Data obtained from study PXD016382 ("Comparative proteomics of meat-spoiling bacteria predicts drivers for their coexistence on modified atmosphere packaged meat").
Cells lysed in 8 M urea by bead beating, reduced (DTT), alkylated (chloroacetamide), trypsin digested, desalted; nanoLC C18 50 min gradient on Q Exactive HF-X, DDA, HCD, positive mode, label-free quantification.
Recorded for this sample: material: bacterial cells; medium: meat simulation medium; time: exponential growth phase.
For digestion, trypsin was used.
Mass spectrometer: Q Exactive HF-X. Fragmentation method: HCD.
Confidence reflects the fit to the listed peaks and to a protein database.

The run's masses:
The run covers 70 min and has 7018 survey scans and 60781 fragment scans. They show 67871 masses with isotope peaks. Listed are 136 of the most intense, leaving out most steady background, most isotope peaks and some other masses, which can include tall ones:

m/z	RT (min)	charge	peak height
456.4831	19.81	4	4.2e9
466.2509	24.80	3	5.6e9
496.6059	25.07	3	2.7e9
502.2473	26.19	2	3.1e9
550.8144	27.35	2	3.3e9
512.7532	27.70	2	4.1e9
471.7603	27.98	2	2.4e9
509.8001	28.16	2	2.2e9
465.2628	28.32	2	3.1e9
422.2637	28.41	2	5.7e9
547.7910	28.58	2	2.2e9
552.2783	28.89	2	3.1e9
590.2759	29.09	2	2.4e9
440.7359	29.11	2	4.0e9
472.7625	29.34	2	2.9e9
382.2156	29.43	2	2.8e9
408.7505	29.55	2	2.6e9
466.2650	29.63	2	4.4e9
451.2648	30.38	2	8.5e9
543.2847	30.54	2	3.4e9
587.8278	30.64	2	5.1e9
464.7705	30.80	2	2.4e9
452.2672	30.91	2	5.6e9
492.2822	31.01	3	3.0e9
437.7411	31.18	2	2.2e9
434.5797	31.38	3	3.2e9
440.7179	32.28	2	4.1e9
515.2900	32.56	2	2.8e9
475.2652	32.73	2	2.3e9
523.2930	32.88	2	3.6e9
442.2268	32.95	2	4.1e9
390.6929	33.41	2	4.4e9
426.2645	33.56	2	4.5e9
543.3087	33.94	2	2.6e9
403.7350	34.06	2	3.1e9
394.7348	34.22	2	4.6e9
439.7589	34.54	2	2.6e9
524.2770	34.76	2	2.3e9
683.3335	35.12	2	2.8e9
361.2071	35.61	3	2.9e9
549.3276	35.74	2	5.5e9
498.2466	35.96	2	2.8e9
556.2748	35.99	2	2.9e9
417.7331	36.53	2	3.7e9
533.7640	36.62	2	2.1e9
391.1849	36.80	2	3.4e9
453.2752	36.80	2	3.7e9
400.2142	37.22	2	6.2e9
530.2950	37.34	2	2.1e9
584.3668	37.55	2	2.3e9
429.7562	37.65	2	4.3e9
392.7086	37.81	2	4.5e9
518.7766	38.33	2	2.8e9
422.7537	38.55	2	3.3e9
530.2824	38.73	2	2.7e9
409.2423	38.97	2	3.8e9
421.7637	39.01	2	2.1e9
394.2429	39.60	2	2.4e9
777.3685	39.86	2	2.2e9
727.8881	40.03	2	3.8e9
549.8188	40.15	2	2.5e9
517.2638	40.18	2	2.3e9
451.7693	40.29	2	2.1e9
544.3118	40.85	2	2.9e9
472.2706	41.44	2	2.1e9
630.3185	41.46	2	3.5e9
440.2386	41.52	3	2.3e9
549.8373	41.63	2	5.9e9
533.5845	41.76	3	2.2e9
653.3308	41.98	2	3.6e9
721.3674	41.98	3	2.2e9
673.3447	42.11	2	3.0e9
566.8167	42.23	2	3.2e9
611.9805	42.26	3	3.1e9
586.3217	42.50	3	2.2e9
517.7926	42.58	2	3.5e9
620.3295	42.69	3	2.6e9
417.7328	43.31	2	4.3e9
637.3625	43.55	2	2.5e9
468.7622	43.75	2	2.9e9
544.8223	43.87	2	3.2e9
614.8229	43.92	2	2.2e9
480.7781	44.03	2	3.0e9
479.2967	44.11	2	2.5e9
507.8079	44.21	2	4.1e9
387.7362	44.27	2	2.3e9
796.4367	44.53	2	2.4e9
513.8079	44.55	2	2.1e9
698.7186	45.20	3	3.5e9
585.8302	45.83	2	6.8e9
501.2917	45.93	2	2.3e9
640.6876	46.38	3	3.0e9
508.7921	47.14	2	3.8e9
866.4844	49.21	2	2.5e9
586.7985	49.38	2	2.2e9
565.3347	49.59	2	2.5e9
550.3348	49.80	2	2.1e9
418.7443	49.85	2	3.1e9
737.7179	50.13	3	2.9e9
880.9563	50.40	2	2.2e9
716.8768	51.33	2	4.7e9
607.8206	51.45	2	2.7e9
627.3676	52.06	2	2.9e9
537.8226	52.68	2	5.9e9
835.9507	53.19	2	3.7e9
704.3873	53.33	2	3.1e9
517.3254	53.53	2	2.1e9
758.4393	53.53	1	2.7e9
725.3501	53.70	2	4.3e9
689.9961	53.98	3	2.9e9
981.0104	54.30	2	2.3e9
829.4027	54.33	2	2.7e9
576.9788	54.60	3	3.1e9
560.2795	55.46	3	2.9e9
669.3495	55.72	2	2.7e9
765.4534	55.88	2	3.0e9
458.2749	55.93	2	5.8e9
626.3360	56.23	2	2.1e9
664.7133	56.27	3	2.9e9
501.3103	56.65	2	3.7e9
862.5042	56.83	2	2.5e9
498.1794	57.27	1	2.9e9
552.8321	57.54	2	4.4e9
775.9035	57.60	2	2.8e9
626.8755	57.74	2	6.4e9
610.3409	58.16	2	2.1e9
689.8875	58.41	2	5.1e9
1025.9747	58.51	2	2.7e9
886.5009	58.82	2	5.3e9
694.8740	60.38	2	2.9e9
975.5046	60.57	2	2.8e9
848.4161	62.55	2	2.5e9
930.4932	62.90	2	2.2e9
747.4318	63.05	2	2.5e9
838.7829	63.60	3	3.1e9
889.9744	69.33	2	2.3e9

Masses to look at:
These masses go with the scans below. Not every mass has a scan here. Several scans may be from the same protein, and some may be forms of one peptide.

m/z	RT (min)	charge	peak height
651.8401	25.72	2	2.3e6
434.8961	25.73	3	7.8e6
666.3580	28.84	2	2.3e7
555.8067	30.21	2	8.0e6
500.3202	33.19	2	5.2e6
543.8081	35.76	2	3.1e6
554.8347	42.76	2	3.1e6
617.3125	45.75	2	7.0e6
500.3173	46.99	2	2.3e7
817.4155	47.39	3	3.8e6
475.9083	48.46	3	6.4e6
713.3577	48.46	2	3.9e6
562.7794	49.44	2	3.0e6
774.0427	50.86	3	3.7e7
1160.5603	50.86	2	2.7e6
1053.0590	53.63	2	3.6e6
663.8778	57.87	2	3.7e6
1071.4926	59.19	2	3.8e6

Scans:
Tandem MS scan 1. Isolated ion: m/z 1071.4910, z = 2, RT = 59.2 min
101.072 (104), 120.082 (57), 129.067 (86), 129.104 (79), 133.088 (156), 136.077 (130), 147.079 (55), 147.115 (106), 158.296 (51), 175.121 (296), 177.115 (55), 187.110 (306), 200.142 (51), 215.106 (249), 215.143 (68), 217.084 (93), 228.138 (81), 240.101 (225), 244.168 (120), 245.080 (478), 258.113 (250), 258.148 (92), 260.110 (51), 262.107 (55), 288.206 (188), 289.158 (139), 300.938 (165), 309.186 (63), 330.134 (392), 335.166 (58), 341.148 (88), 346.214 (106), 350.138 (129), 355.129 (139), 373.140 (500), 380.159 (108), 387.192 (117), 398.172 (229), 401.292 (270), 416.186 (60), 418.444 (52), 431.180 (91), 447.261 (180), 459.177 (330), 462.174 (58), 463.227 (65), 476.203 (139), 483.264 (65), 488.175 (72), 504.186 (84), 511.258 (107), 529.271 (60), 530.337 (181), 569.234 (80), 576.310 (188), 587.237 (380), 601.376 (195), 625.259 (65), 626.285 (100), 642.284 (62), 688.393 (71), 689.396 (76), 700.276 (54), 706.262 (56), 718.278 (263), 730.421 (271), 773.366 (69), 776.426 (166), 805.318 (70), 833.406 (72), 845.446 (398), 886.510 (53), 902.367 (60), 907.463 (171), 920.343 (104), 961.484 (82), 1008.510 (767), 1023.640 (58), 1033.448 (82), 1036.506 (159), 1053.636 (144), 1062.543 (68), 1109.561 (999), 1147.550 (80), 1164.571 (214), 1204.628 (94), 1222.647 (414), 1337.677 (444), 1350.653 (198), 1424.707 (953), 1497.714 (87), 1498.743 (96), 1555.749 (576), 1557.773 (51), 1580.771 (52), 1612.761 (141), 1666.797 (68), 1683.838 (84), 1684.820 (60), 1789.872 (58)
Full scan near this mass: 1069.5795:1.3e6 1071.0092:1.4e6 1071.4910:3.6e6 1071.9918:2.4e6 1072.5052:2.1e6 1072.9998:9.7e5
Possible identities:
1) DVDEQMSDLTYDEAELLR	confident, 99%
From: DNA repair protein RecN (recN, A0AB35G050)
Fragment assignments: imm(Q) = 101.072, imm(Y) = 136.077, y1 = 175.121, a2 = 187.110, b2 = 215.106, LT internal = 215.143, DE-CO internal = 217.084, DE internal = 245.080, QM internal = 260.110, y2 = 288.206, b3 = 330.134, DEQ-H2O internal = 355.129, DEQ internal = 373.140, y3 = 401.292, a4 = 431.180, b4 = 459.177, QMSD internal = 462.174, y4 = 530.337, b5 = 587.237, y5 = 601.376, b6 = 718.278, y6 = 730.421, b7 = 805.318, y14-H2O++ = 833.406, y7 = 845.446, b8 = 920.343, y8 = 1008.510, y9 = 1109.561, y10-H2O = 1204.628, y10 = 1222.647, y11 = 1337.677, y12 = 1424.707, y13 = 1555.749, y14-NH3 = 1666.797
Probable co-eluting peptide: EQTGIDFWQEMSIETAQK/2 at m/z 1071.01, with y1 = 147.115, b2 = 258.113, y3 = 346.214, b4 = 416.186, y4 = 447.261, b5 = 529.271, y5 = 576.310, y6 = 689.396, y7 = 776.426, y8 = 907.463, y9 = 1036.506, y10 = 1164.571, y11 = 1350.653, y12 = 1497.714, y13 = 1612.761

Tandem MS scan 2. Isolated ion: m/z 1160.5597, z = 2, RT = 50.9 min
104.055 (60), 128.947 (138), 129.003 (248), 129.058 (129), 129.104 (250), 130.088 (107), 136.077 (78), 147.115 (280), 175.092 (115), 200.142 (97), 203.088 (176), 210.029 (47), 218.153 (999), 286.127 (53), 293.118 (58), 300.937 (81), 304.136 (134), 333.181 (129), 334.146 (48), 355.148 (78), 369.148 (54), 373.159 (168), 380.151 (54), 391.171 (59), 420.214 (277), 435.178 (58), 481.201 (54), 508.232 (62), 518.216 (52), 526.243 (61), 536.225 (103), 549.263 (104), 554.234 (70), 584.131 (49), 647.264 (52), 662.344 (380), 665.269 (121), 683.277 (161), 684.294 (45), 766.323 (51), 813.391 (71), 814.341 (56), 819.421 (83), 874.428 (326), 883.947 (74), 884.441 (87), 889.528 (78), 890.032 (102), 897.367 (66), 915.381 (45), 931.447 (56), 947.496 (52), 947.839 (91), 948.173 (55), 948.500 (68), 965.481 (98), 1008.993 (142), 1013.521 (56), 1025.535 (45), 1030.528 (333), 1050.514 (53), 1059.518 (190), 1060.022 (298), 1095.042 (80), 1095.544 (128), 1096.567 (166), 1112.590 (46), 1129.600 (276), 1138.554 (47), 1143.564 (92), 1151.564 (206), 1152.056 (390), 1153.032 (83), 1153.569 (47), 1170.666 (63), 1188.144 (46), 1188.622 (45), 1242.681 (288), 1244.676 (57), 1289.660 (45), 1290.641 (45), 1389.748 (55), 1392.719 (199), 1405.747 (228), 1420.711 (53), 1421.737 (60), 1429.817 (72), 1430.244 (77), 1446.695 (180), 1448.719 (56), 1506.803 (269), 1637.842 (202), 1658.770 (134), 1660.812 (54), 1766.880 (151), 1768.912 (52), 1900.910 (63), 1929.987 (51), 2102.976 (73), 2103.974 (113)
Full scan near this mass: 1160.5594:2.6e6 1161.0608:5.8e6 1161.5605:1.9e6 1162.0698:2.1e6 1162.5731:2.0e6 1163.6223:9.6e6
Possible identities:
1) MATSYEMTYIVRPDLESDAK	confident, 99%
From: Small ribosomal subunit protein bS6 (rpsF, A0AB35G1K2)
Fragment assignments: imm(M) = 104.055, y1-H2O = 129.104, y1-NH3 = 130.088, imm(Y) = 136.077, y1 = 147.115, a2 = 175.092, y2-H2O = 200.142, b2 = 203.088, y2 = 218.153, b3-H2O = 286.127, YE internal = 293.118, b3 = 304.136, y3 = 333.181, b4-H2O = 373.159, SYE internal = 380.151, b4 = 391.171, y4 = 420.214, TSYE internal = 481.201, a5 = 526.243, b5-H2O = 536.225, y5 = 549.263, b5 = 554.234, y6 = 662.344, b6-H2O = 665.269, b6 = 683.277, y14++ = 819.421, y8 = 874.428, y15++ = 883.947, y15++ iso1 = 884.441, b8-H2O = 897.367, b8 = 915.381, y16++ = 965.481, y17++ = 1008.993, y9 = 1030.528, y18-H2O++ = 1050.514, y18++ = 1059.518, y18++ iso1 = 1060.022, y19++ = 1095.042, y19++ iso1 = 1095.544, y10 = 1129.600, p-H2O++ = 1151.564, p-NH3++ = 1152.056, y11 = 1242.681, y12 = 1405.747, b12 = 1446.695, y13 = 1506.803, y14 = 1637.842, b14 = 1658.770, y15 = 1766.880, b16 = 1900.910, b18 = 2102.976, b18 iso1 = 2103.974

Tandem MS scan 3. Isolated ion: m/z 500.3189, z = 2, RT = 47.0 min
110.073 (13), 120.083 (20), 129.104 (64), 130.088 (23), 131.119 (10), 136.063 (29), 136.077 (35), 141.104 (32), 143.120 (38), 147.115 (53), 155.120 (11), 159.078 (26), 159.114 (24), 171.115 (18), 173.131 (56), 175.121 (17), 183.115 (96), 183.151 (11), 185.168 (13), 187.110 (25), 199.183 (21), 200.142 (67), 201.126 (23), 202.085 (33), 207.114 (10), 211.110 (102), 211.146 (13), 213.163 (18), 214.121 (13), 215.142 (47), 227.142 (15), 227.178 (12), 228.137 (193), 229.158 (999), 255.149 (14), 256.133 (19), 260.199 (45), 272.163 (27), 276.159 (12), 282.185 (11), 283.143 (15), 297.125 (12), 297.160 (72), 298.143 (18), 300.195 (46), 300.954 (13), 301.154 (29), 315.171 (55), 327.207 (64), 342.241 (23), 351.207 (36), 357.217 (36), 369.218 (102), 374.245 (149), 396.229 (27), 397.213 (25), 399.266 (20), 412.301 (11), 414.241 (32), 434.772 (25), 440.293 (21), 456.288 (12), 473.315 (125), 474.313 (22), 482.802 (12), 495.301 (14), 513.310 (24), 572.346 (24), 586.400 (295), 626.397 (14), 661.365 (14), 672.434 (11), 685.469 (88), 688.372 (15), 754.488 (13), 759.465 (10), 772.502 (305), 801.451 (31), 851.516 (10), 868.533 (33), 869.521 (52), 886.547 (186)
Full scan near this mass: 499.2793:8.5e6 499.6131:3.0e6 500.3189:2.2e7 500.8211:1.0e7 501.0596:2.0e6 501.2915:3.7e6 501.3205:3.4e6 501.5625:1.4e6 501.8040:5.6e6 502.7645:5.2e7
Possible identities:
1) INSVLVNLK	confident, 99%
From: DNA repair protein RecN (recN, A0AB35G050)
Fragment assignments: y1-H2O = 129.104, y1-NH3 = 130.088, y1 = 147.115, SV-CO internal = 159.114, VL-CO internal = 185.168, SV internal = 187.110, a2 = 200.142, NS internal = 202.085, b2-NH3 = 211.110, VL internal = 213.163, VN internal = 214.121, b2 = 228.137, y2 = 260.199, SVL-H2O internal = 282.185, NSV-H2O internal = 283.143, b3-H2O = 297.160, b3-NH3 = 298.143, SVL internal = 300.195, NSV internal = 301.154, b3 = 315.171, LVN internal = 327.207, y3-NH3 = 357.217, y3 = 374.245, b4-H2O = 396.229, b4-NH3 = 397.213, SVLV internal = 399.266, b4 = 414.241, y8-H2O++ = 434.772, LVNL internal = 440.293, y4-NH3 = 456.288, y4 = 473.315, y5 = 586.400, b6 = 626.397, y6 = 685.469, y7-H2O = 754.488, y7 = 772.502, y8-H2O = 868.533, y8-NH3 = 869.521, y8 = 886.547

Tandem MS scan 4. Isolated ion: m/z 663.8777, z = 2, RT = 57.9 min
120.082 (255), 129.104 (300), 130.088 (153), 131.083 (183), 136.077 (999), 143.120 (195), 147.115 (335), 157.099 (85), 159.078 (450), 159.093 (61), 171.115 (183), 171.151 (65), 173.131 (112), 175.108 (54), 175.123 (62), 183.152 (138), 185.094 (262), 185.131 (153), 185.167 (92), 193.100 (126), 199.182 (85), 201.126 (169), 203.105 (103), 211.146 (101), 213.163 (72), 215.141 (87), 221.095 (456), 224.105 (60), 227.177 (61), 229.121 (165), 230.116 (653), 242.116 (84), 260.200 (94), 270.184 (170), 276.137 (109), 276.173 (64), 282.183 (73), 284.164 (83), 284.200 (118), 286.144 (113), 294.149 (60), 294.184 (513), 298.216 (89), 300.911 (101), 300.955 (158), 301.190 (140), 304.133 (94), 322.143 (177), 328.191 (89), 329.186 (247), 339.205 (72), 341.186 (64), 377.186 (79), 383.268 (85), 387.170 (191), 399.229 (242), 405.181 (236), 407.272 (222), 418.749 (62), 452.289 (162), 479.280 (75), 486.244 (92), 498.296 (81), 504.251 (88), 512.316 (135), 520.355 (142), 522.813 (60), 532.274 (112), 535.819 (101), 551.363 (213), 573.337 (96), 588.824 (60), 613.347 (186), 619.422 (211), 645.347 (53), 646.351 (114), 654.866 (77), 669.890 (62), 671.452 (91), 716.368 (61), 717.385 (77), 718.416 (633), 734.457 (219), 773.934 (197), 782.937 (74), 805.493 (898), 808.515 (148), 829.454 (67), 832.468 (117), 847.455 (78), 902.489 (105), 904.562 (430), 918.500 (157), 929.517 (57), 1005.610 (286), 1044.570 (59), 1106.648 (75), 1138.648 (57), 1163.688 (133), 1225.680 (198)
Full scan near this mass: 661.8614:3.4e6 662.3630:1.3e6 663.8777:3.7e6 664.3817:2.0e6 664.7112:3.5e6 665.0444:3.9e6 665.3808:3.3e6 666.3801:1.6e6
Possible identities:
1) YGTTVADVLIFK	confident, 99%
From: DNA repair protein RecN (recN, A0AB35G050)
Fragment assignments: imm(F) = 120.082, y1-H2O = 129.104, y1-NH3 = 130.088, imm(Y) = 136.077, y1 = 147.115, a2 = 193.100, b2 = 221.095, y2-H2O = 276.173, VAD internal = 286.144, a3 = 294.149, y2 = 294.184, b3-H2O = 304.133, b3 = 322.143, DVL internal = 328.191, ADVL internal = 399.229, b4-H2O = 405.181, y3 = 407.272, b5-H2O = 504.251, y4 = 520.355, y11-H2O++ = 573.337, y5 = 619.422, p-H2O++ = 654.866, y6 = 734.457, y7 = 805.493, y8 = 904.562, y9 = 1005.610, y11 = 1163.688

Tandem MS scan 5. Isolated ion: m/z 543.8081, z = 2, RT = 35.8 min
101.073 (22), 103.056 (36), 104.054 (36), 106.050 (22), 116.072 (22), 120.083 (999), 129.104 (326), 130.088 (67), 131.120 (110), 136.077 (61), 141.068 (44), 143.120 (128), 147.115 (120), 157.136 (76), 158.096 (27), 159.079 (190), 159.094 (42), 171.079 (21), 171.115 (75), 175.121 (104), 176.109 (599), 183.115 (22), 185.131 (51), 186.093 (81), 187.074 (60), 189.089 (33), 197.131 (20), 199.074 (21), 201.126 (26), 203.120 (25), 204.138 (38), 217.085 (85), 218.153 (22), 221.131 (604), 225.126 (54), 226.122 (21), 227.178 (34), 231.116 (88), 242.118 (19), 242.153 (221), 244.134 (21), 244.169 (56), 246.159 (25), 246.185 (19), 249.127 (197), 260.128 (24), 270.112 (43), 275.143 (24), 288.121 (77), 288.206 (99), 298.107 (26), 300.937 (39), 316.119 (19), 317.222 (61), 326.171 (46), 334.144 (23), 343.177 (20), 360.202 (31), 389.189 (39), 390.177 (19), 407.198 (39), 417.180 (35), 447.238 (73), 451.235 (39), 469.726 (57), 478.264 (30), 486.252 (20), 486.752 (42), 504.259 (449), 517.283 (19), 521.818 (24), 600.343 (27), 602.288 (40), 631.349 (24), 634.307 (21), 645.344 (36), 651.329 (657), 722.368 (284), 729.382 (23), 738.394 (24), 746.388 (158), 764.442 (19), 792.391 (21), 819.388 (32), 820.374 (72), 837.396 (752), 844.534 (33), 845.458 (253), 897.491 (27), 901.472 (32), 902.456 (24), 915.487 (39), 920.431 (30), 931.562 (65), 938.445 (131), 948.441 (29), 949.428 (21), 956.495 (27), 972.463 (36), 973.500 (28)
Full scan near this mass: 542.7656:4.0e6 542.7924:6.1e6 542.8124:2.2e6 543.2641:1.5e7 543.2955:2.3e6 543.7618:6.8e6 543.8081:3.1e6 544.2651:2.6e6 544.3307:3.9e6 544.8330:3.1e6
Possible identities:
1) LQVTQNDLR	probable, 90%
From: DNA repair protein RecN (recN, A0AB35G050)
Fragment assignments: imm(Q) = 101.073, y1-NH3 = 158.096, y1 = 175.121, b2-NH3 = 225.126, b2 = 242.153, y2 = 288.206, y4 = 517.283, y5 = 645.344, y6 = 746.388, y7 = 845.458, y8-NH3 = 956.495
Probable co-eluting peptide: FTNAFGSNAR/2 at m/z 542.77, with y2 = 246.159, b2 = 249.127, y3 = 360.202, y4 = 447.238, y5 = 504.259, y6 = 651.329, y7 = 722.368

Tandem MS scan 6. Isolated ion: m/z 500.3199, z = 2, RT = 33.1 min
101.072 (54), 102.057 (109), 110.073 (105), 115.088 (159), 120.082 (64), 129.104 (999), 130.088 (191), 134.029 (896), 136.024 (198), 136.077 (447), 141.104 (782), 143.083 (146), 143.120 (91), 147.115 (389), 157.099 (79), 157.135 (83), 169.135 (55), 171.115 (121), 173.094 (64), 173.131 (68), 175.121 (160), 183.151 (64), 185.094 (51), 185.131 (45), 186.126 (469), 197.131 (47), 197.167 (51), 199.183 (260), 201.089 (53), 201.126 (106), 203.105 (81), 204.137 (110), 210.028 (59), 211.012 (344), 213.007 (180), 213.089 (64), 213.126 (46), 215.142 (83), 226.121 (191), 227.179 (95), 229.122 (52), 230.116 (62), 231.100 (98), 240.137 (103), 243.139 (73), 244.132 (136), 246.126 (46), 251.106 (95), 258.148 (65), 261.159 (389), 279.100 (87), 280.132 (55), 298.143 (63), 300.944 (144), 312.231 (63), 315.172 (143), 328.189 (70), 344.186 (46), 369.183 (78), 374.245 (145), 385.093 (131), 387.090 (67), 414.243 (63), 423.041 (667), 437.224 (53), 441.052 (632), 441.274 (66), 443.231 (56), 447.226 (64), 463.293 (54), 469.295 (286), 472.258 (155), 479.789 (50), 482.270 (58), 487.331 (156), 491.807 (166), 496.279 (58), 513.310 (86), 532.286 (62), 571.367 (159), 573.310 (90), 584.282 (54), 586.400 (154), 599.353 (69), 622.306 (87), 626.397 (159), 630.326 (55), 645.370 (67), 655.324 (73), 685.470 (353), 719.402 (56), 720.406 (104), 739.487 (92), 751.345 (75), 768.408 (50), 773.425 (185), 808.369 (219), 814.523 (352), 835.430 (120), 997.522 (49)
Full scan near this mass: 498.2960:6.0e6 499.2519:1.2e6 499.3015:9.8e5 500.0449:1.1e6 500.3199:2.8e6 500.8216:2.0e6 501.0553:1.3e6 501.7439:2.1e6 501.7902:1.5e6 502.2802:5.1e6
Same precursor as scan 3, but 14 min earlier. Recurring here: that scan's b3, b4, b6, y1, y3, y5 and y6.
Possible identities:
1) INSVLVNLK	likely, 70%
2) INSVLVLNK	unlikely, 10%
3) other	unlikely, 20%
From: DNA repair protein RecN (recN, A0AB35G050), if the peptide is right
Fragment assignments (top candidate): y1-H2O = 129.104, y1-NH3 = 130.088, y1 = 147.115, b3-NH3 = 298.143, b3 = 315.172, y3 = 374.245, b4 = 414.243, p-NH3++ = 491.807, y5 = 586.400, b6 = 626.397, y6 = 685.470

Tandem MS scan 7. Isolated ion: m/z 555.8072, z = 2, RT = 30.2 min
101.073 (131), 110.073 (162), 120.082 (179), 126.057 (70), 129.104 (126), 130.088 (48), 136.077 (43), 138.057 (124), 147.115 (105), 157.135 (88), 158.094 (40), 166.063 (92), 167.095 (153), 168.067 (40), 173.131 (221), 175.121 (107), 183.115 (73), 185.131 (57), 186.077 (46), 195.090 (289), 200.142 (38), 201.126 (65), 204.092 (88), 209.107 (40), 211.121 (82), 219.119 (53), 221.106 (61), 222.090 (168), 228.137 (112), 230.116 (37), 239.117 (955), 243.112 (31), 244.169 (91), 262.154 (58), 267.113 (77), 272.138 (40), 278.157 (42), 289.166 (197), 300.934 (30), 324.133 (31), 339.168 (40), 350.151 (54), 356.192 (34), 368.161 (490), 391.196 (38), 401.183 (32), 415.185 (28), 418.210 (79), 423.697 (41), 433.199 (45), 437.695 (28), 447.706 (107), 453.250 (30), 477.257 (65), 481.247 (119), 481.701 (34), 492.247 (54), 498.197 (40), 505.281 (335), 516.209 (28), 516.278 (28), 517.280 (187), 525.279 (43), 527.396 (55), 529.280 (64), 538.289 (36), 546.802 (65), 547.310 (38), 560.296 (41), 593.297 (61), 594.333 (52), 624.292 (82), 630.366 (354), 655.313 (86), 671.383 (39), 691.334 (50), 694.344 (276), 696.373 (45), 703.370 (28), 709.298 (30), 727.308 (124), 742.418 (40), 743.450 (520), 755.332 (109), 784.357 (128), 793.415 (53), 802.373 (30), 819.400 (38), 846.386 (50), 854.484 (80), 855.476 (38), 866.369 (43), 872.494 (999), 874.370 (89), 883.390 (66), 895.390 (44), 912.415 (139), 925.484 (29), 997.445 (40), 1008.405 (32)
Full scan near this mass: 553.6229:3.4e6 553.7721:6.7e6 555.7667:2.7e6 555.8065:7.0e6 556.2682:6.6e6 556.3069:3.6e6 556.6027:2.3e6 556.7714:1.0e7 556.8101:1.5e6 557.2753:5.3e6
Possible identities:
1) THEILVENR	confident, 99%
From: 8-oxo-dGTP diphosphatase (KII88_04365, A0AB35FYL2)
Fragment assignments: imm(H) = 110.073, y1-NH3 = 158.094, y1 = 175.121, a2 = 211.121, b2-H2O = 221.106, b2 = 239.117, HE internal = 267.113, y2-NH3 = 272.138, y2 = 289.166, b3-H2O = 350.151, b3 = 368.161, y3-NH3 = 401.183, y3 = 418.210, a4 = 453.250, b4 = 481.247, y8++ = 505.281, y4 = 517.280, p-H2O++ = 546.802, b5 = 594.333, y5 = 630.366, y6 = 743.450, y7-H2O = 854.484, y7-NH3 = 855.476, y7 = 872.494
Probable co-eluting peptide: SLQETYESR/2 at m/z 556.77, with b2 = 201.126, y2 = 262.154, y3 = 391.196, y5 = 655.313, y6 = 784.357, y7 = 912.415

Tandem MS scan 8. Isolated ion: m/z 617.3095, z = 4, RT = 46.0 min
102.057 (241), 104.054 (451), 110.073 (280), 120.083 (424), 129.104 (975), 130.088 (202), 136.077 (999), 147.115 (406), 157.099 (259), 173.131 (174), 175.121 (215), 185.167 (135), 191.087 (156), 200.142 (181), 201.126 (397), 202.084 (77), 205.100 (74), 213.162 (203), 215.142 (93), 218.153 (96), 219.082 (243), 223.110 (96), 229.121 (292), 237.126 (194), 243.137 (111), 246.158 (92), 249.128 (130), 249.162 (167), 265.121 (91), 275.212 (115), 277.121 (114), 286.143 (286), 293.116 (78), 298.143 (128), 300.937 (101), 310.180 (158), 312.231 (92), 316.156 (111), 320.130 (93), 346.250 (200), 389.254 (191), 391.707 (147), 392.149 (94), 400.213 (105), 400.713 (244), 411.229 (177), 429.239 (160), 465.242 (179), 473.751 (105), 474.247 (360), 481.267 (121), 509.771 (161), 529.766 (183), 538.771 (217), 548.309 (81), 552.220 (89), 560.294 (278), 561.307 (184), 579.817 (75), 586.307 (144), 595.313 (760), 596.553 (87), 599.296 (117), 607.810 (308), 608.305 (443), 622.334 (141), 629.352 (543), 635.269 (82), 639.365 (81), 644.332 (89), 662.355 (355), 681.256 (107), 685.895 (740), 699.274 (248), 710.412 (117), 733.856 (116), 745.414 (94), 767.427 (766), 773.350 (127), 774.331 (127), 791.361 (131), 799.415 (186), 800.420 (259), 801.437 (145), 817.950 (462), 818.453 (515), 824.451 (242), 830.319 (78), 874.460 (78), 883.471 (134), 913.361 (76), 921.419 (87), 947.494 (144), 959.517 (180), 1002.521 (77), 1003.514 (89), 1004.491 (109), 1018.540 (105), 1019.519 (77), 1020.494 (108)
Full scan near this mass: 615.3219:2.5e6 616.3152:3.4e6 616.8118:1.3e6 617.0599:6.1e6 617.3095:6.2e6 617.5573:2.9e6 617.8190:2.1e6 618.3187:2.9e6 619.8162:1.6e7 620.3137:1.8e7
Possible identities:
1) M[Oxidation]ATSYEMTYIVRPDLESDAKK picked at isotope +2	confident, 99%
From: Small ribosomal subunit protein bS6 (rpsF, A0AB35G1K2)
Fragment assignments: imm(E) = 102.057, imm(M) = 104.054, y1-H2O = 129.104, y1-NH3 = 130.088, imm(Y) = 136.077, y1 = 147.115, a2 = 191.087, b2 = 219.082, y2 = 275.212, b3 = 320.130, y3 = 346.250, y5 = 548.309, b5-H2O = 552.220, y10++ = 579.817, y11++ = 629.352, y12++ = 685.895, b6 = 699.274, y13++ = 767.427, y14++ = 817.950, y14++ iso1 = 818.453, b7 = 830.319, y15-H2O++ = 874.460, y15++ = 883.471, b8-H2O = 913.361, y9 = 1002.521

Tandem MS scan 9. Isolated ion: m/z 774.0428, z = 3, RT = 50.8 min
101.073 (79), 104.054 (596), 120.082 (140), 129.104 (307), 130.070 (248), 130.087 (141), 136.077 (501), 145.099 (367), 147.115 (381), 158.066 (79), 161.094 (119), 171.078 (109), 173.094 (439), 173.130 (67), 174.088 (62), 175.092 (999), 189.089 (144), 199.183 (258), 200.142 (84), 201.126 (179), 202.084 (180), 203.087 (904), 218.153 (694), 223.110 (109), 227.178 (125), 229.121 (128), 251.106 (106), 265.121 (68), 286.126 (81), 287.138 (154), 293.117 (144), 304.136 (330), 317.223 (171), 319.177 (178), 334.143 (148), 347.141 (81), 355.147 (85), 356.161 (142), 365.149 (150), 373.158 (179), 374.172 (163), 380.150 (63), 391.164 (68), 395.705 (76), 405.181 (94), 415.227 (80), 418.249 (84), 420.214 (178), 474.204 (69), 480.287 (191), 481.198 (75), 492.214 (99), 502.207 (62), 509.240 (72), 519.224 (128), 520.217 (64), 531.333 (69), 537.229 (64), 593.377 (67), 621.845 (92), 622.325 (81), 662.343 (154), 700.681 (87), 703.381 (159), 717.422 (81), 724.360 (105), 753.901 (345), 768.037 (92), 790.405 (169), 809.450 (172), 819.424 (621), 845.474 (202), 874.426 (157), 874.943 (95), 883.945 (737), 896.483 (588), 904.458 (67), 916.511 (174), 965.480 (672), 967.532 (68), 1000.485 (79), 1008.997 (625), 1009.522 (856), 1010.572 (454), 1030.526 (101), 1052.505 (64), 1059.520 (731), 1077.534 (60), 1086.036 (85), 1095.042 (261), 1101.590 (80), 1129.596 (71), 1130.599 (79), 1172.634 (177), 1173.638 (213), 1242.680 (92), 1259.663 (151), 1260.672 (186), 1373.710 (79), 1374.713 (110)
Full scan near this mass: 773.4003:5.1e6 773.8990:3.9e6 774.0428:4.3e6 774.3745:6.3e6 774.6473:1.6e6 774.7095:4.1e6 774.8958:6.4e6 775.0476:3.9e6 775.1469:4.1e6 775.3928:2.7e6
Same neutral mass as scan 2, in a different charge state and at about the same time. The peaks in common include scan 2's y10, y11, y14++, y15++, y16++, y17++, y18++ and y19++.
Possible identities:
1) MATSYEMTYIVRPDLESDAK	confident, 99%
From: Small ribosomal subunit protein bS6 (rpsF, A0AB35G1K2)
Fragment assignments: imm(M) = 104.054, y1-H2O = 129.104, y1-NH3 = 130.087, imm(Y) = 136.077, AT-CO internal = 145.099, y1 = 147.115, TS-CO internal = 161.094, TS-H2O internal = 171.078, AT internal = 173.094, a2 = 175.092, TS internal = 189.089, y2-H2O = 200.142, y2-NH3 = 201.126, b2 = 203.087, y2 = 218.153, SY-CO internal = 223.110, SY internal = 251.106, TY internal = 265.121, b3-H2O = 286.126, YE internal = 293.117, b3 = 304.136, b4-H2O = 373.158, SYE internal = 380.150, y4 = 420.214, TSYE internal = 481.198, y11++ = 621.845, y6 = 662.343, y12++ = 703.381, y13++ = 753.901, p-H2O+++ = 768.037, y14++ = 819.424, y8 = 874.426, y15-H2O++ = 874.943, y15++ = 883.945, y16++ = 965.480, y17-NH3++ = 1000.485, y17++ = 1008.997, y9 = 1030.526, y18++ = 1059.520, y19-H2O++ = 1086.036, y19++ = 1095.042, y10 = 1129.596, y10 iso1 = 1130.599, y11 = 1242.680
Probable co-eluting peptide: VEDTGQAGAWLVSGR/2 at m/z 773.39, with b2 = 229.121, y3 = 319.177, y4 = 418.249, y5 = 531.333, y8 = 845.474, y9 = 916.511, y11 = 1101.590

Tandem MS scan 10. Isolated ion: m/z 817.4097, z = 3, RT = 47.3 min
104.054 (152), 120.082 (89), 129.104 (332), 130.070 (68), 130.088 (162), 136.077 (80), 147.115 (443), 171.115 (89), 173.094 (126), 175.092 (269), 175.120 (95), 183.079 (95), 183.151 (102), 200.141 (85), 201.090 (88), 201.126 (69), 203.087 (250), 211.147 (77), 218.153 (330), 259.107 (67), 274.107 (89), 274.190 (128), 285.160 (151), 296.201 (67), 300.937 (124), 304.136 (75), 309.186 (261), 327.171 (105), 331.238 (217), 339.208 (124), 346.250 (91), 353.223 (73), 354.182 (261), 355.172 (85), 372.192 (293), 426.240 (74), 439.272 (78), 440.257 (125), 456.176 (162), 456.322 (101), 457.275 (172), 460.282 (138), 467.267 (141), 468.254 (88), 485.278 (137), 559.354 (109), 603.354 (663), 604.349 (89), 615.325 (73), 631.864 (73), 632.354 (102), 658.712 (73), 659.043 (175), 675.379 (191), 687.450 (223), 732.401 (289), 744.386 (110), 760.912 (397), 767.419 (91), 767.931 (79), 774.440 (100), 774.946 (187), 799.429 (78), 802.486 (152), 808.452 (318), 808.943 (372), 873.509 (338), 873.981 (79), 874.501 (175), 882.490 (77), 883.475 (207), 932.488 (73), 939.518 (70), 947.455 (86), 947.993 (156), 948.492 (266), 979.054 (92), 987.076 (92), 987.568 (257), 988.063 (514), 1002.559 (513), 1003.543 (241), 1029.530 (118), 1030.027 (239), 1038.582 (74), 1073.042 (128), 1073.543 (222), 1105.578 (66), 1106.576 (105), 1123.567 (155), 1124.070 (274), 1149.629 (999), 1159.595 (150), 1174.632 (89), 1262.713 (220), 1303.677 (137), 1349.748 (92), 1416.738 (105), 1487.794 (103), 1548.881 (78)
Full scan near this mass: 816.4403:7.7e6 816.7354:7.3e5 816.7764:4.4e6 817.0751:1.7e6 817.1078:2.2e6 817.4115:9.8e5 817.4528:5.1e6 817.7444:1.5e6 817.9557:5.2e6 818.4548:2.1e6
Possible identities:
1) MATSYEMTYIVRPDLESDAKK picked at isotope +2	probable, 85%
2) other	unlikely, 15%
From: Small ribosomal subunit protein bS6 (rpsF, A0AB35G1K2)
Fragment assignments: imm(M) = 104.054, y1-H2O = 129.104, y1-NH3 = 130.088, imm(Y) = 136.077, y1 = 147.115, a2 = 175.092, b2 = 203.087, b3 = 304.136, y3 = 346.250, y13++ = 767.419, y14-H2O++ = 808.943, y15++ = 883.475, y16++ = 947.993, y16++ iso1 = 948.492, y17++ = 1029.530, y17++ iso1 = 1030.027, y18++ = 1073.042, y18++ iso1 = 1073.543, y19++ = 1123.567, y19++ iso1 = 1124.070

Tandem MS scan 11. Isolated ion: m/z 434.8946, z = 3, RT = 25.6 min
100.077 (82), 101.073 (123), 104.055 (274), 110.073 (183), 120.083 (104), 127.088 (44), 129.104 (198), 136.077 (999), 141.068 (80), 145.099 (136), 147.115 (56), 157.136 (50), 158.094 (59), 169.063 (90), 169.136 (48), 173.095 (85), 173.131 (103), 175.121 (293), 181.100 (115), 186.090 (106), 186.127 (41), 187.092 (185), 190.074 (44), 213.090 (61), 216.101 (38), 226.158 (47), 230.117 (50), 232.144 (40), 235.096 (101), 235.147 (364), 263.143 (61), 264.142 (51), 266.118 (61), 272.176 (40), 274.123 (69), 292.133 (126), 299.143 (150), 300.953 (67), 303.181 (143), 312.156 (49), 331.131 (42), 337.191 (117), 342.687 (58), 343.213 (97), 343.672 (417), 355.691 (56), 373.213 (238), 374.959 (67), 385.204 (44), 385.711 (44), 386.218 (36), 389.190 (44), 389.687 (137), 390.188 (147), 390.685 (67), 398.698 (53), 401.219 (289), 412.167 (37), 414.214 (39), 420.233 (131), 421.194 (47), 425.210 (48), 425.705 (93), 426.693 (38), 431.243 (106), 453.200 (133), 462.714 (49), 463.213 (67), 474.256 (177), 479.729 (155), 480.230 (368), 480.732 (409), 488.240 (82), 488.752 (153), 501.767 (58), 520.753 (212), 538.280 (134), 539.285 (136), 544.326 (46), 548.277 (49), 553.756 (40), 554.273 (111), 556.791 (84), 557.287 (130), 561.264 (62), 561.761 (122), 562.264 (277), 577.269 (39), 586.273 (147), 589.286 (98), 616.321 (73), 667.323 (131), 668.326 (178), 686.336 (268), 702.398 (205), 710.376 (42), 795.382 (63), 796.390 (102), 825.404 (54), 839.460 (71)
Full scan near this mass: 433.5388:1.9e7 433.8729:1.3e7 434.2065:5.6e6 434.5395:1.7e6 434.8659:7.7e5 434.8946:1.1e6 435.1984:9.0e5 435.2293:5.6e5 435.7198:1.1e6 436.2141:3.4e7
Possible identities:
1) ATQYHGTLQAGR	confident, 99%
From: 8-oxo-dGTP diphosphatase (KII88_04365, A0AB35FYL2)
Fragment assignments: imm(Q) = 101.073, imm(H) = 110.073, imm(Y) = 136.077, a2 = 145.099, y1-NH3 = 158.094, b2 = 173.095, y1 = 175.121, y2 = 232.144, y3 = 303.181, y4-NH3 = 414.214, y8++ = 420.233, y4 = 431.243, y9++ = 501.767, y5 = 544.326, y10-H2O++ = 556.791, y10-NH3++ = 557.287, y11++ = 616.321, y7 = 702.398, y8 = 839.460

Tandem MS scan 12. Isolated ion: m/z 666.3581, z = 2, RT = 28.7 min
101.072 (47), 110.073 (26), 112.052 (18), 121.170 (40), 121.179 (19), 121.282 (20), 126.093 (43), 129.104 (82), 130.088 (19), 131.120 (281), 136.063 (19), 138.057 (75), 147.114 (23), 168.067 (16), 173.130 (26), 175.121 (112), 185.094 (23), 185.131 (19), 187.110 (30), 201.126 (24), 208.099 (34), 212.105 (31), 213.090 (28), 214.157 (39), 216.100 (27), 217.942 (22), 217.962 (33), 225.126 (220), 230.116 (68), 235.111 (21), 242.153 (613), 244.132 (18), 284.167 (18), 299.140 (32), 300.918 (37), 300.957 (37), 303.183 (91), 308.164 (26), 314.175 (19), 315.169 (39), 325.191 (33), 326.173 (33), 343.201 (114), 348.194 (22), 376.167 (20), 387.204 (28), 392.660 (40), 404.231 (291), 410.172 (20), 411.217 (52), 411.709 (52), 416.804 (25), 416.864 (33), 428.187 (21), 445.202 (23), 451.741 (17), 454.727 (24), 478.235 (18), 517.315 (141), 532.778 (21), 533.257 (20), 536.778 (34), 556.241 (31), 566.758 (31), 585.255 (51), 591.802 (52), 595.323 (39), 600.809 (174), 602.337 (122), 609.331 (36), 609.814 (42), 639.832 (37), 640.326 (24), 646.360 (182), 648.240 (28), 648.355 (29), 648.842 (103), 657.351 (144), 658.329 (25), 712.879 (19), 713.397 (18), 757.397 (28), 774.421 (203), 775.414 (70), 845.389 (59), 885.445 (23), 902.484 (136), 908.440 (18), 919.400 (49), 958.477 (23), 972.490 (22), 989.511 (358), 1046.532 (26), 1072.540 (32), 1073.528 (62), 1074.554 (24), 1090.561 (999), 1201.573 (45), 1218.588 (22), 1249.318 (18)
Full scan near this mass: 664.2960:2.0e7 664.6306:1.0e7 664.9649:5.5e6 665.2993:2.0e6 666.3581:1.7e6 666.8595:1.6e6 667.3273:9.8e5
Possible identities:
1) IQTSQQEITQR	confident, 99%
From: DNA repair protein RecN (recN, A0AB35G050)
Fragment assignments: imm(Q) = 101.072, y1 = 175.121, QT-H2O internal = 212.105, a2 = 214.157, SQ internal = 216.100, b2-NH3 = 225.126, QT internal = 230.116, b2 = 242.153, y2 = 303.183, y5-NH3++ = 315.169, b3-H2O = 325.191, b3-NH3 = 326.173, b3 = 343.201, y3-NH3 = 387.204, y3 = 404.231, y7++ = 451.741, y4 = 517.315, y9-H2O++ = 536.778, y10-H2O++ = 600.809, y10++ = 609.814, y5 = 646.360, p-H2O++ = 657.351, y6-NH3 = 757.397, y6 = 774.421, y7-NH3 = 885.445, y7 = 902.484, y8-NH3 = 972.490, y8 = 989.511, y9-H2O = 1072.540, y9-NH3 = 1073.528, y9 = 1090.561

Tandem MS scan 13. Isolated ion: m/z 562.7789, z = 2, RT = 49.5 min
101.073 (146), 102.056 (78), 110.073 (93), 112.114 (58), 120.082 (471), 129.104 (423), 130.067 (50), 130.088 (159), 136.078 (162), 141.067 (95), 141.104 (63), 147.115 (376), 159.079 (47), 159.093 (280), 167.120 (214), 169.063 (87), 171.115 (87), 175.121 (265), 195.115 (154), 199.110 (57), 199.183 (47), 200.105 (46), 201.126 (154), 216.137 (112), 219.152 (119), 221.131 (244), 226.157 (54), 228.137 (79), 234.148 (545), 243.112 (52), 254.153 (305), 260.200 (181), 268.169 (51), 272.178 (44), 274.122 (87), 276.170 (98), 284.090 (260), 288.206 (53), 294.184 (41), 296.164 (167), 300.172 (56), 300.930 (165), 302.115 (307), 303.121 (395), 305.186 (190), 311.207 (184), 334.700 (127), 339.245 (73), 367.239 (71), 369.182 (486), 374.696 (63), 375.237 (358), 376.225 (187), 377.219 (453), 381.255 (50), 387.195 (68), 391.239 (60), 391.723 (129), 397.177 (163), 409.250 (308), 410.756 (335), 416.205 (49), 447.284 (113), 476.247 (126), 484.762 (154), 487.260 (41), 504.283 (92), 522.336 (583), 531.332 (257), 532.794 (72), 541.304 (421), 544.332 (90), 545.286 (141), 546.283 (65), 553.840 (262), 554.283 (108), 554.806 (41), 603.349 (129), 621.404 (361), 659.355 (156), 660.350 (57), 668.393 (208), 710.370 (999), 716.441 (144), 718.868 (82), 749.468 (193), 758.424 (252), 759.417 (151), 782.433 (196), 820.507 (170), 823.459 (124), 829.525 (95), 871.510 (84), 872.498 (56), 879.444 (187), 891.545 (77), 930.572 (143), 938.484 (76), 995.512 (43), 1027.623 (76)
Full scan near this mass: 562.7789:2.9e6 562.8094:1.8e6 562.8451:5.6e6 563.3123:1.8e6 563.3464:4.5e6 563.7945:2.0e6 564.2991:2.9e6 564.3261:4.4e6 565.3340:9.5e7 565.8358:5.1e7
Possible identities:
1) EGDIFWTTR	confident, 98%
From: 8-oxo-dGTP diphosphatase (KII88_04365, A0AB35FYL2)
Fragment assignments: a1 = 102.056, imm(F) = 120.082, a2 = 159.079, imm(W) = 159.093, b2-H2O = 169.063, y1 = 175.121, y2 = 276.170, b3-H2O = 284.090, y3 = 377.219, b4-H2O = 397.177, y4-H2O = 545.286, y5 = 710.370, y6 = 823.459, y7 = 938.484, y8 = 995.512

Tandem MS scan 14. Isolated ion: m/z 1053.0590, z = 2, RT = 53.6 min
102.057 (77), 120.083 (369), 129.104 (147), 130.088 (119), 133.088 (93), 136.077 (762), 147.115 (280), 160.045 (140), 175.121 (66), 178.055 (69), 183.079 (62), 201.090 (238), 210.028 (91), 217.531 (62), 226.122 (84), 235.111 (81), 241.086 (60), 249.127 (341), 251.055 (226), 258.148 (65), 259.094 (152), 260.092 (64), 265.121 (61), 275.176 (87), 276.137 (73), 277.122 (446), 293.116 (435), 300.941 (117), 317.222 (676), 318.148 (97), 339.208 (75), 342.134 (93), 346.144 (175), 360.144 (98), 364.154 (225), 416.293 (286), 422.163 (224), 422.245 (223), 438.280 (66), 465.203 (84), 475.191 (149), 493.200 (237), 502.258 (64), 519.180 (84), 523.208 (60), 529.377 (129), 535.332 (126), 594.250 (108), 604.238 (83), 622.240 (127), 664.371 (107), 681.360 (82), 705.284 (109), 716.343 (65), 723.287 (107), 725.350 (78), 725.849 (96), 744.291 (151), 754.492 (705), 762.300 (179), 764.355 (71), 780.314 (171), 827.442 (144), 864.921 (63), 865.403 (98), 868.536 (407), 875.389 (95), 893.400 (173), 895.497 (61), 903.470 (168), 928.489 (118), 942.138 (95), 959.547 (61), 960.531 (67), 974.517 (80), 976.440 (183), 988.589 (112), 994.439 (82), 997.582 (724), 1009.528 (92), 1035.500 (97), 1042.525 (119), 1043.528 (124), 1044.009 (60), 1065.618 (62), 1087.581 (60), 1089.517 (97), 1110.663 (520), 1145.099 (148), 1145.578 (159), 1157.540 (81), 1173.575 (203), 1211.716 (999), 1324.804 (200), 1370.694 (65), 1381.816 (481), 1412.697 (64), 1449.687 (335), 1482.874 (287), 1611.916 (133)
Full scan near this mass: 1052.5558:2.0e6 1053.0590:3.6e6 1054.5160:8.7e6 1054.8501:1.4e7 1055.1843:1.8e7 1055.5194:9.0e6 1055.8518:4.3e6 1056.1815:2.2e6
Possible identities:
1) EAYEETGLTIENPQLVGIK picked at isotope +1	confident, 99%
From: 8-oxo-dGTP diphosphatase (KII88_04365, A0AB35FYL2)
Fragment assignments: a1 = 102.057, y1-H2O = 129.104, y1-NH3 = 130.088, imm(Y) = 136.077, y1 = 147.115, b2-H2O = 183.079, b2 = 201.090, PQ internal = 226.122, AY internal = 235.111, EE-H2O internal = 241.086, EE internal = 259.094, YE-CO internal = 265.121, YE internal = 293.116, y3 = 317.222, PQL internal = 339.208, EET-H2O internal = 342.134, b3-H2O = 346.144, EET internal = 360.144, b3 = 364.154, y4 = 416.293, YEE internal = 422.163, PQLV internal = 438.280, a4 = 465.203, b4-H2O = 475.191, b4 = 493.200, YEET internal = 523.208, y5 = 529.377, a5 = 594.250, b5-H2O = 604.238, b5 = 622.240, b6-H2O = 705.284, b6 = 723.287, y7 = 754.492, b7-H2O = 762.300, b7 = 780.314, a8 = 865.403, y8 = 868.536, b8-H2O = 875.389, b8 = 893.400, b9-H2O = 976.440, b9 = 994.439, y9 = 997.582, b10-H2O = 1089.517, y10 = 1110.663, y11 = 1211.716, y12 = 1324.804, y13 = 1381.816, y14 = 1482.874, y15 = 1611.916

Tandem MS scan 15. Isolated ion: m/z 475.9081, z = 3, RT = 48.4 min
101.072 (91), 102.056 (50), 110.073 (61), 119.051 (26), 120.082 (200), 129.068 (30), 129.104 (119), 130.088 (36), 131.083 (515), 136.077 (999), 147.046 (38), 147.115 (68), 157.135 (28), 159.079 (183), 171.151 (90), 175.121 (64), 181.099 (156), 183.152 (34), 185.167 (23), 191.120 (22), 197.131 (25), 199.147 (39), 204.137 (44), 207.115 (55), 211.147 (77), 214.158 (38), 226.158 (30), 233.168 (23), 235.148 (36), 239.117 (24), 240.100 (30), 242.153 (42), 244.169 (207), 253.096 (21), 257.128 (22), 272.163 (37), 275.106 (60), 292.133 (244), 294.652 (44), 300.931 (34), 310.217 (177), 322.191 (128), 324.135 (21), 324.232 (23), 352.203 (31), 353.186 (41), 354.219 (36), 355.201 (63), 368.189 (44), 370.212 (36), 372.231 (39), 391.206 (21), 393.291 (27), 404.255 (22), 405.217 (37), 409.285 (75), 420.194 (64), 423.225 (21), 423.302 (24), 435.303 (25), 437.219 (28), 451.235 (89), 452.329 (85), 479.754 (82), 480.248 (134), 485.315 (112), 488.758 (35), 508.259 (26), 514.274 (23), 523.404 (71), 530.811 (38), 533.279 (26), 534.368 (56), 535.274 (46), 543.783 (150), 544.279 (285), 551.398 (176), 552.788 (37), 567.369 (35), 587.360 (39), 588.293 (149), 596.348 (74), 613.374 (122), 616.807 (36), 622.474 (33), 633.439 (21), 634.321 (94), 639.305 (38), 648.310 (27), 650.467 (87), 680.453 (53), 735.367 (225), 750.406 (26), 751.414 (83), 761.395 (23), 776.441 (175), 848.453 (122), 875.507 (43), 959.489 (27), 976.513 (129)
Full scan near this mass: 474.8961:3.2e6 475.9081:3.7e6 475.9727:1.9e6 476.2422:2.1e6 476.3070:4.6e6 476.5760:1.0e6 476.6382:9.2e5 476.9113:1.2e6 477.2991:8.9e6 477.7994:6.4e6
Possible identities:
1) SAYQQIFHEFR	confident, 99%
From: DNA repair protein RecN (recN, A0AB35G050)
Fragment assignments: imm(Q) = 101.072, imm(E) = 102.056, imm(H) = 110.073, imm(F) = 120.082, a2 = 131.083, imm(Y) = 136.077, b2 = 159.079, y1 = 175.121, QI-CO internal = 214.158, QI internal = 242.153, QQ internal = 257.128, YQ internal = 292.133, y4++ = 294.652, y2 = 322.191, y5++ = 368.189, QQI internal = 370.212, YQQ internal = 420.194, y3 = 451.235, y7-H2O++ = 479.754, y7-NH3++ = 480.248, y7++ = 488.758, YQQI internal = 533.279, y8-H2O++ = 543.783, y8-NH3++ = 544.279, y8++ = 552.788, y4 = 588.293, y9++ = 634.321, y5 = 735.367, y6 = 848.453, y7-NH3 = 959.489, y7 = 976.513
Probable co-eluting peptide: KLPLVVYQIQPK/3 at m/z 475.97, with y1 = 147.115, y2 = 244.169, y3 = 372.231, b4 = 452.329, y4 = 485.315, b5 = 551.398, y5 = 613.374, b6 = 650.467, y6 = 776.441, y7 = 875.507

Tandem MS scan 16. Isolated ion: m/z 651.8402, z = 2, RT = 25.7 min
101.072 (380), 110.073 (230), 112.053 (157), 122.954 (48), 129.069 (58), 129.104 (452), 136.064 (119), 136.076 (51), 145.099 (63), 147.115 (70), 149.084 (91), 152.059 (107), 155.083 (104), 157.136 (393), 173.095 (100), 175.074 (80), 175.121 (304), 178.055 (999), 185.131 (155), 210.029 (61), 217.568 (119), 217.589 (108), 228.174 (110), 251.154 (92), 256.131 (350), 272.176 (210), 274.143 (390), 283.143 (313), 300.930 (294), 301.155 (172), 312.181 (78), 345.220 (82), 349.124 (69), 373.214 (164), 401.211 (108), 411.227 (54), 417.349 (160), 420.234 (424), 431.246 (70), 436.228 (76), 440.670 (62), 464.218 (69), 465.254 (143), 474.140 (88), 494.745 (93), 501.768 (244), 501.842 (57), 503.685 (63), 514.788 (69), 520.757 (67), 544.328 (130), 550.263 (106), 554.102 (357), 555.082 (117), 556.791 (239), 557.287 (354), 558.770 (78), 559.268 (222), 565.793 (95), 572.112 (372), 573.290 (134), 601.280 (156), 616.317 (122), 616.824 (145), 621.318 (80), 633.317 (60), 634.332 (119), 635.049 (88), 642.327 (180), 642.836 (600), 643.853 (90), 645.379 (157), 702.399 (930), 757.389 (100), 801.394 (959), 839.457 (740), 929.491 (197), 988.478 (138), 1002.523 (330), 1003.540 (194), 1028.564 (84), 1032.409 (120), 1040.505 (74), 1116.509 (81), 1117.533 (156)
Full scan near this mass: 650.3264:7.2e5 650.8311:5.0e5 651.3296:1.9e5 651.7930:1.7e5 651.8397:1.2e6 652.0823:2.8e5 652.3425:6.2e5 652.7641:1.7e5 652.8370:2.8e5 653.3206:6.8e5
The same neutral mass as scan 11, in a different charge state and at about the same time. The peaks in common include scan 11's y1, y4, y5, y7, y8, y8++, y9++ and y11++.
Possible identities:
1) ATQYHGTLQAGR	confident, 99%
From: 8-oxo-dGTP diphosphatase (KII88_04365, A0AB35FYL2)
Fragment assignments: imm(Q) = 101.072, imm(H) = 110.073, imm(Y) = 136.076, a2 = 145.099, b2-H2O = 155.083, b2 = 173.095, y1 = 175.121, b3-H2O = 283.143, b3 = 301.155, y8-H2O++ = 411.227, y8++ = 420.234, y4 = 431.246, a4 = 436.228, b4 = 464.218, y9++ = 501.768, y5 = 544.328, y10-H2O++ = 556.791, y10-NH3++ = 557.287, y10++ = 565.793, b5 = 601.280, y11++ = 616.317, p-H2O++ = 642.836, y6 = 645.379, y7 = 702.399, y8 = 839.457, y9 = 1002.523

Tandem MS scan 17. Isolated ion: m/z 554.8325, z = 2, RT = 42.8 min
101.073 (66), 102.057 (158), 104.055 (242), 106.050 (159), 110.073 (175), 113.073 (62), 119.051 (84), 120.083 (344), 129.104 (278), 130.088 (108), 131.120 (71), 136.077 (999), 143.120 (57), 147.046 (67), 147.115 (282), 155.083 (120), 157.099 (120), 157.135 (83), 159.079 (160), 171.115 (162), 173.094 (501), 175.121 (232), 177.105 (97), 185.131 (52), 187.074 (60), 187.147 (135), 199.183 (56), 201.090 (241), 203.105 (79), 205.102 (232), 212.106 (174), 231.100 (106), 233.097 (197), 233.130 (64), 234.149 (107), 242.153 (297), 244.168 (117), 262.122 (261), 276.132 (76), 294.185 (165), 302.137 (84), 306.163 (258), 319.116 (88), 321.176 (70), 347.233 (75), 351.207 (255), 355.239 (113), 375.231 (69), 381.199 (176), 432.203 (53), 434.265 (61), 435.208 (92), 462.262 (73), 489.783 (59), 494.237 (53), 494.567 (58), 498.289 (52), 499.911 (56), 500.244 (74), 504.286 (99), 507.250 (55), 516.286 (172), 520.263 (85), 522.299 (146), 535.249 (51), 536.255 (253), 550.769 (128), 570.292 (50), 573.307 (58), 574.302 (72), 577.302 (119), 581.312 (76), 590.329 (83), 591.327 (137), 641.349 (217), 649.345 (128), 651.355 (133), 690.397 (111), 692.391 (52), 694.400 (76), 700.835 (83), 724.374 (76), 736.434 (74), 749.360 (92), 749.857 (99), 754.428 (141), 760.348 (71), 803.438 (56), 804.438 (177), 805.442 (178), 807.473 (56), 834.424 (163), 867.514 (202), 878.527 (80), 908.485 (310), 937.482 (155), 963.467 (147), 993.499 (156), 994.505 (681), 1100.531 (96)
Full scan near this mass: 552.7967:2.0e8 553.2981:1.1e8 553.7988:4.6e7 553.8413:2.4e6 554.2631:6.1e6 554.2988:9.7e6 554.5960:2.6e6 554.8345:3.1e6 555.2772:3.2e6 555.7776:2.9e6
Possible identities:
1) LQLIHSLER	probable, 90%
From: DNA repair protein RecN (recN, A0AB35G050)
Fragment assignments: imm(Q) = 101.073, imm(E) = 102.057, imm(H) = 110.073, y1 = 175.121, b2 = 242.153, y5++ = 321.176, b3 = 355.239, y7++ = 434.265, y8-NH3++ = 489.783, y8++ = 498.289, y4 = 504.286, y5 = 641.349, y6 = 754.428, y7 = 867.514
Probable co-eluting peptide: TEALLYTAAR/2 at m/z 554.81, with b2 = 231.100, b3 = 302.137, y5 = 581.312, y6 = 694.400, y8 = 878.527

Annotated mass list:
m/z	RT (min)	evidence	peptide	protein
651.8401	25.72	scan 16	ATQYHGTLQAGR	8-oxo-dGTP diphosphatase (A0AB35FYL2)
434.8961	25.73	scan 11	ATQYHGTLQAGR	8-oxo-dGTP diphosphatase (A0AB35FYL2)
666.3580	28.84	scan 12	IQTSQQEITQR	recN
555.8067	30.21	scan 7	THEILVENR	8-oxo-dGTP diphosphatase (A0AB35FYL2)
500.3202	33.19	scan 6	INSVLVNLK (uncertain)	recN, if the peptide is right
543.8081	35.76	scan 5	LQVTQNDLR	recN
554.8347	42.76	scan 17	LQLIHSLER	recN
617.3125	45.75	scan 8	M[Oxidation]ATSYEMTYIVRPDLESDAKK picked at isotope +2	rpsF
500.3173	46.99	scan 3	INSVLVNLK	recN
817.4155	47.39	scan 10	MATSYEMTYIVRPDLESDAKK picked at isotope +2	rpsF
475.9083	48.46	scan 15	SAYQQIFHEFR	recN
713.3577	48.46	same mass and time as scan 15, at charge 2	SAYQQIFHEFR	recN
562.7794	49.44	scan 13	EGDIFWTTR	8-oxo-dGTP diphosphatase (A0AB35FYL2)
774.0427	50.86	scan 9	MATSYEMTYIVRPDLESDAK	rpsF
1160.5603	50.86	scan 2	MATSYEMTYIVRPDLESDAK	rpsF
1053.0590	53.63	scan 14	EAYEETGLTIENPQLVGIK picked at isotope +1	8-oxo-dGTP diphosphatase (A0AB35FYL2)
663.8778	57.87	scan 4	YGTTVADVLIFK	recN
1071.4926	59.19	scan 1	DVDEQMSDLTYDEAELLR	recN

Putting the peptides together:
- Scans 1, 3, 4, 5, 12, 15 and 17: 7 peptides of DNA repair protein RecN (recN, A0AB35G050). These scans cover residues 108-116, 160-170, 179-189, 285-302, 307-315, 317-328 and 348-356 of its 560 residues. Scan 6 may belong here too.
- Scans 2, 8, 9 and 10: 2 peptides of Small ribosomal subunit protein bS6 (rpsF, A0AB35G1K2). These scans cover residues 1-21 of its 98 residues.
- Scans 7, 11, 13, 14 and 16: 4 peptides of 8-oxo-dGTP diphosphatase (KII88_04365, A0AB35FYL2). These scans cover residues 20-28, 56-74 and 91-111 of its 153 residues.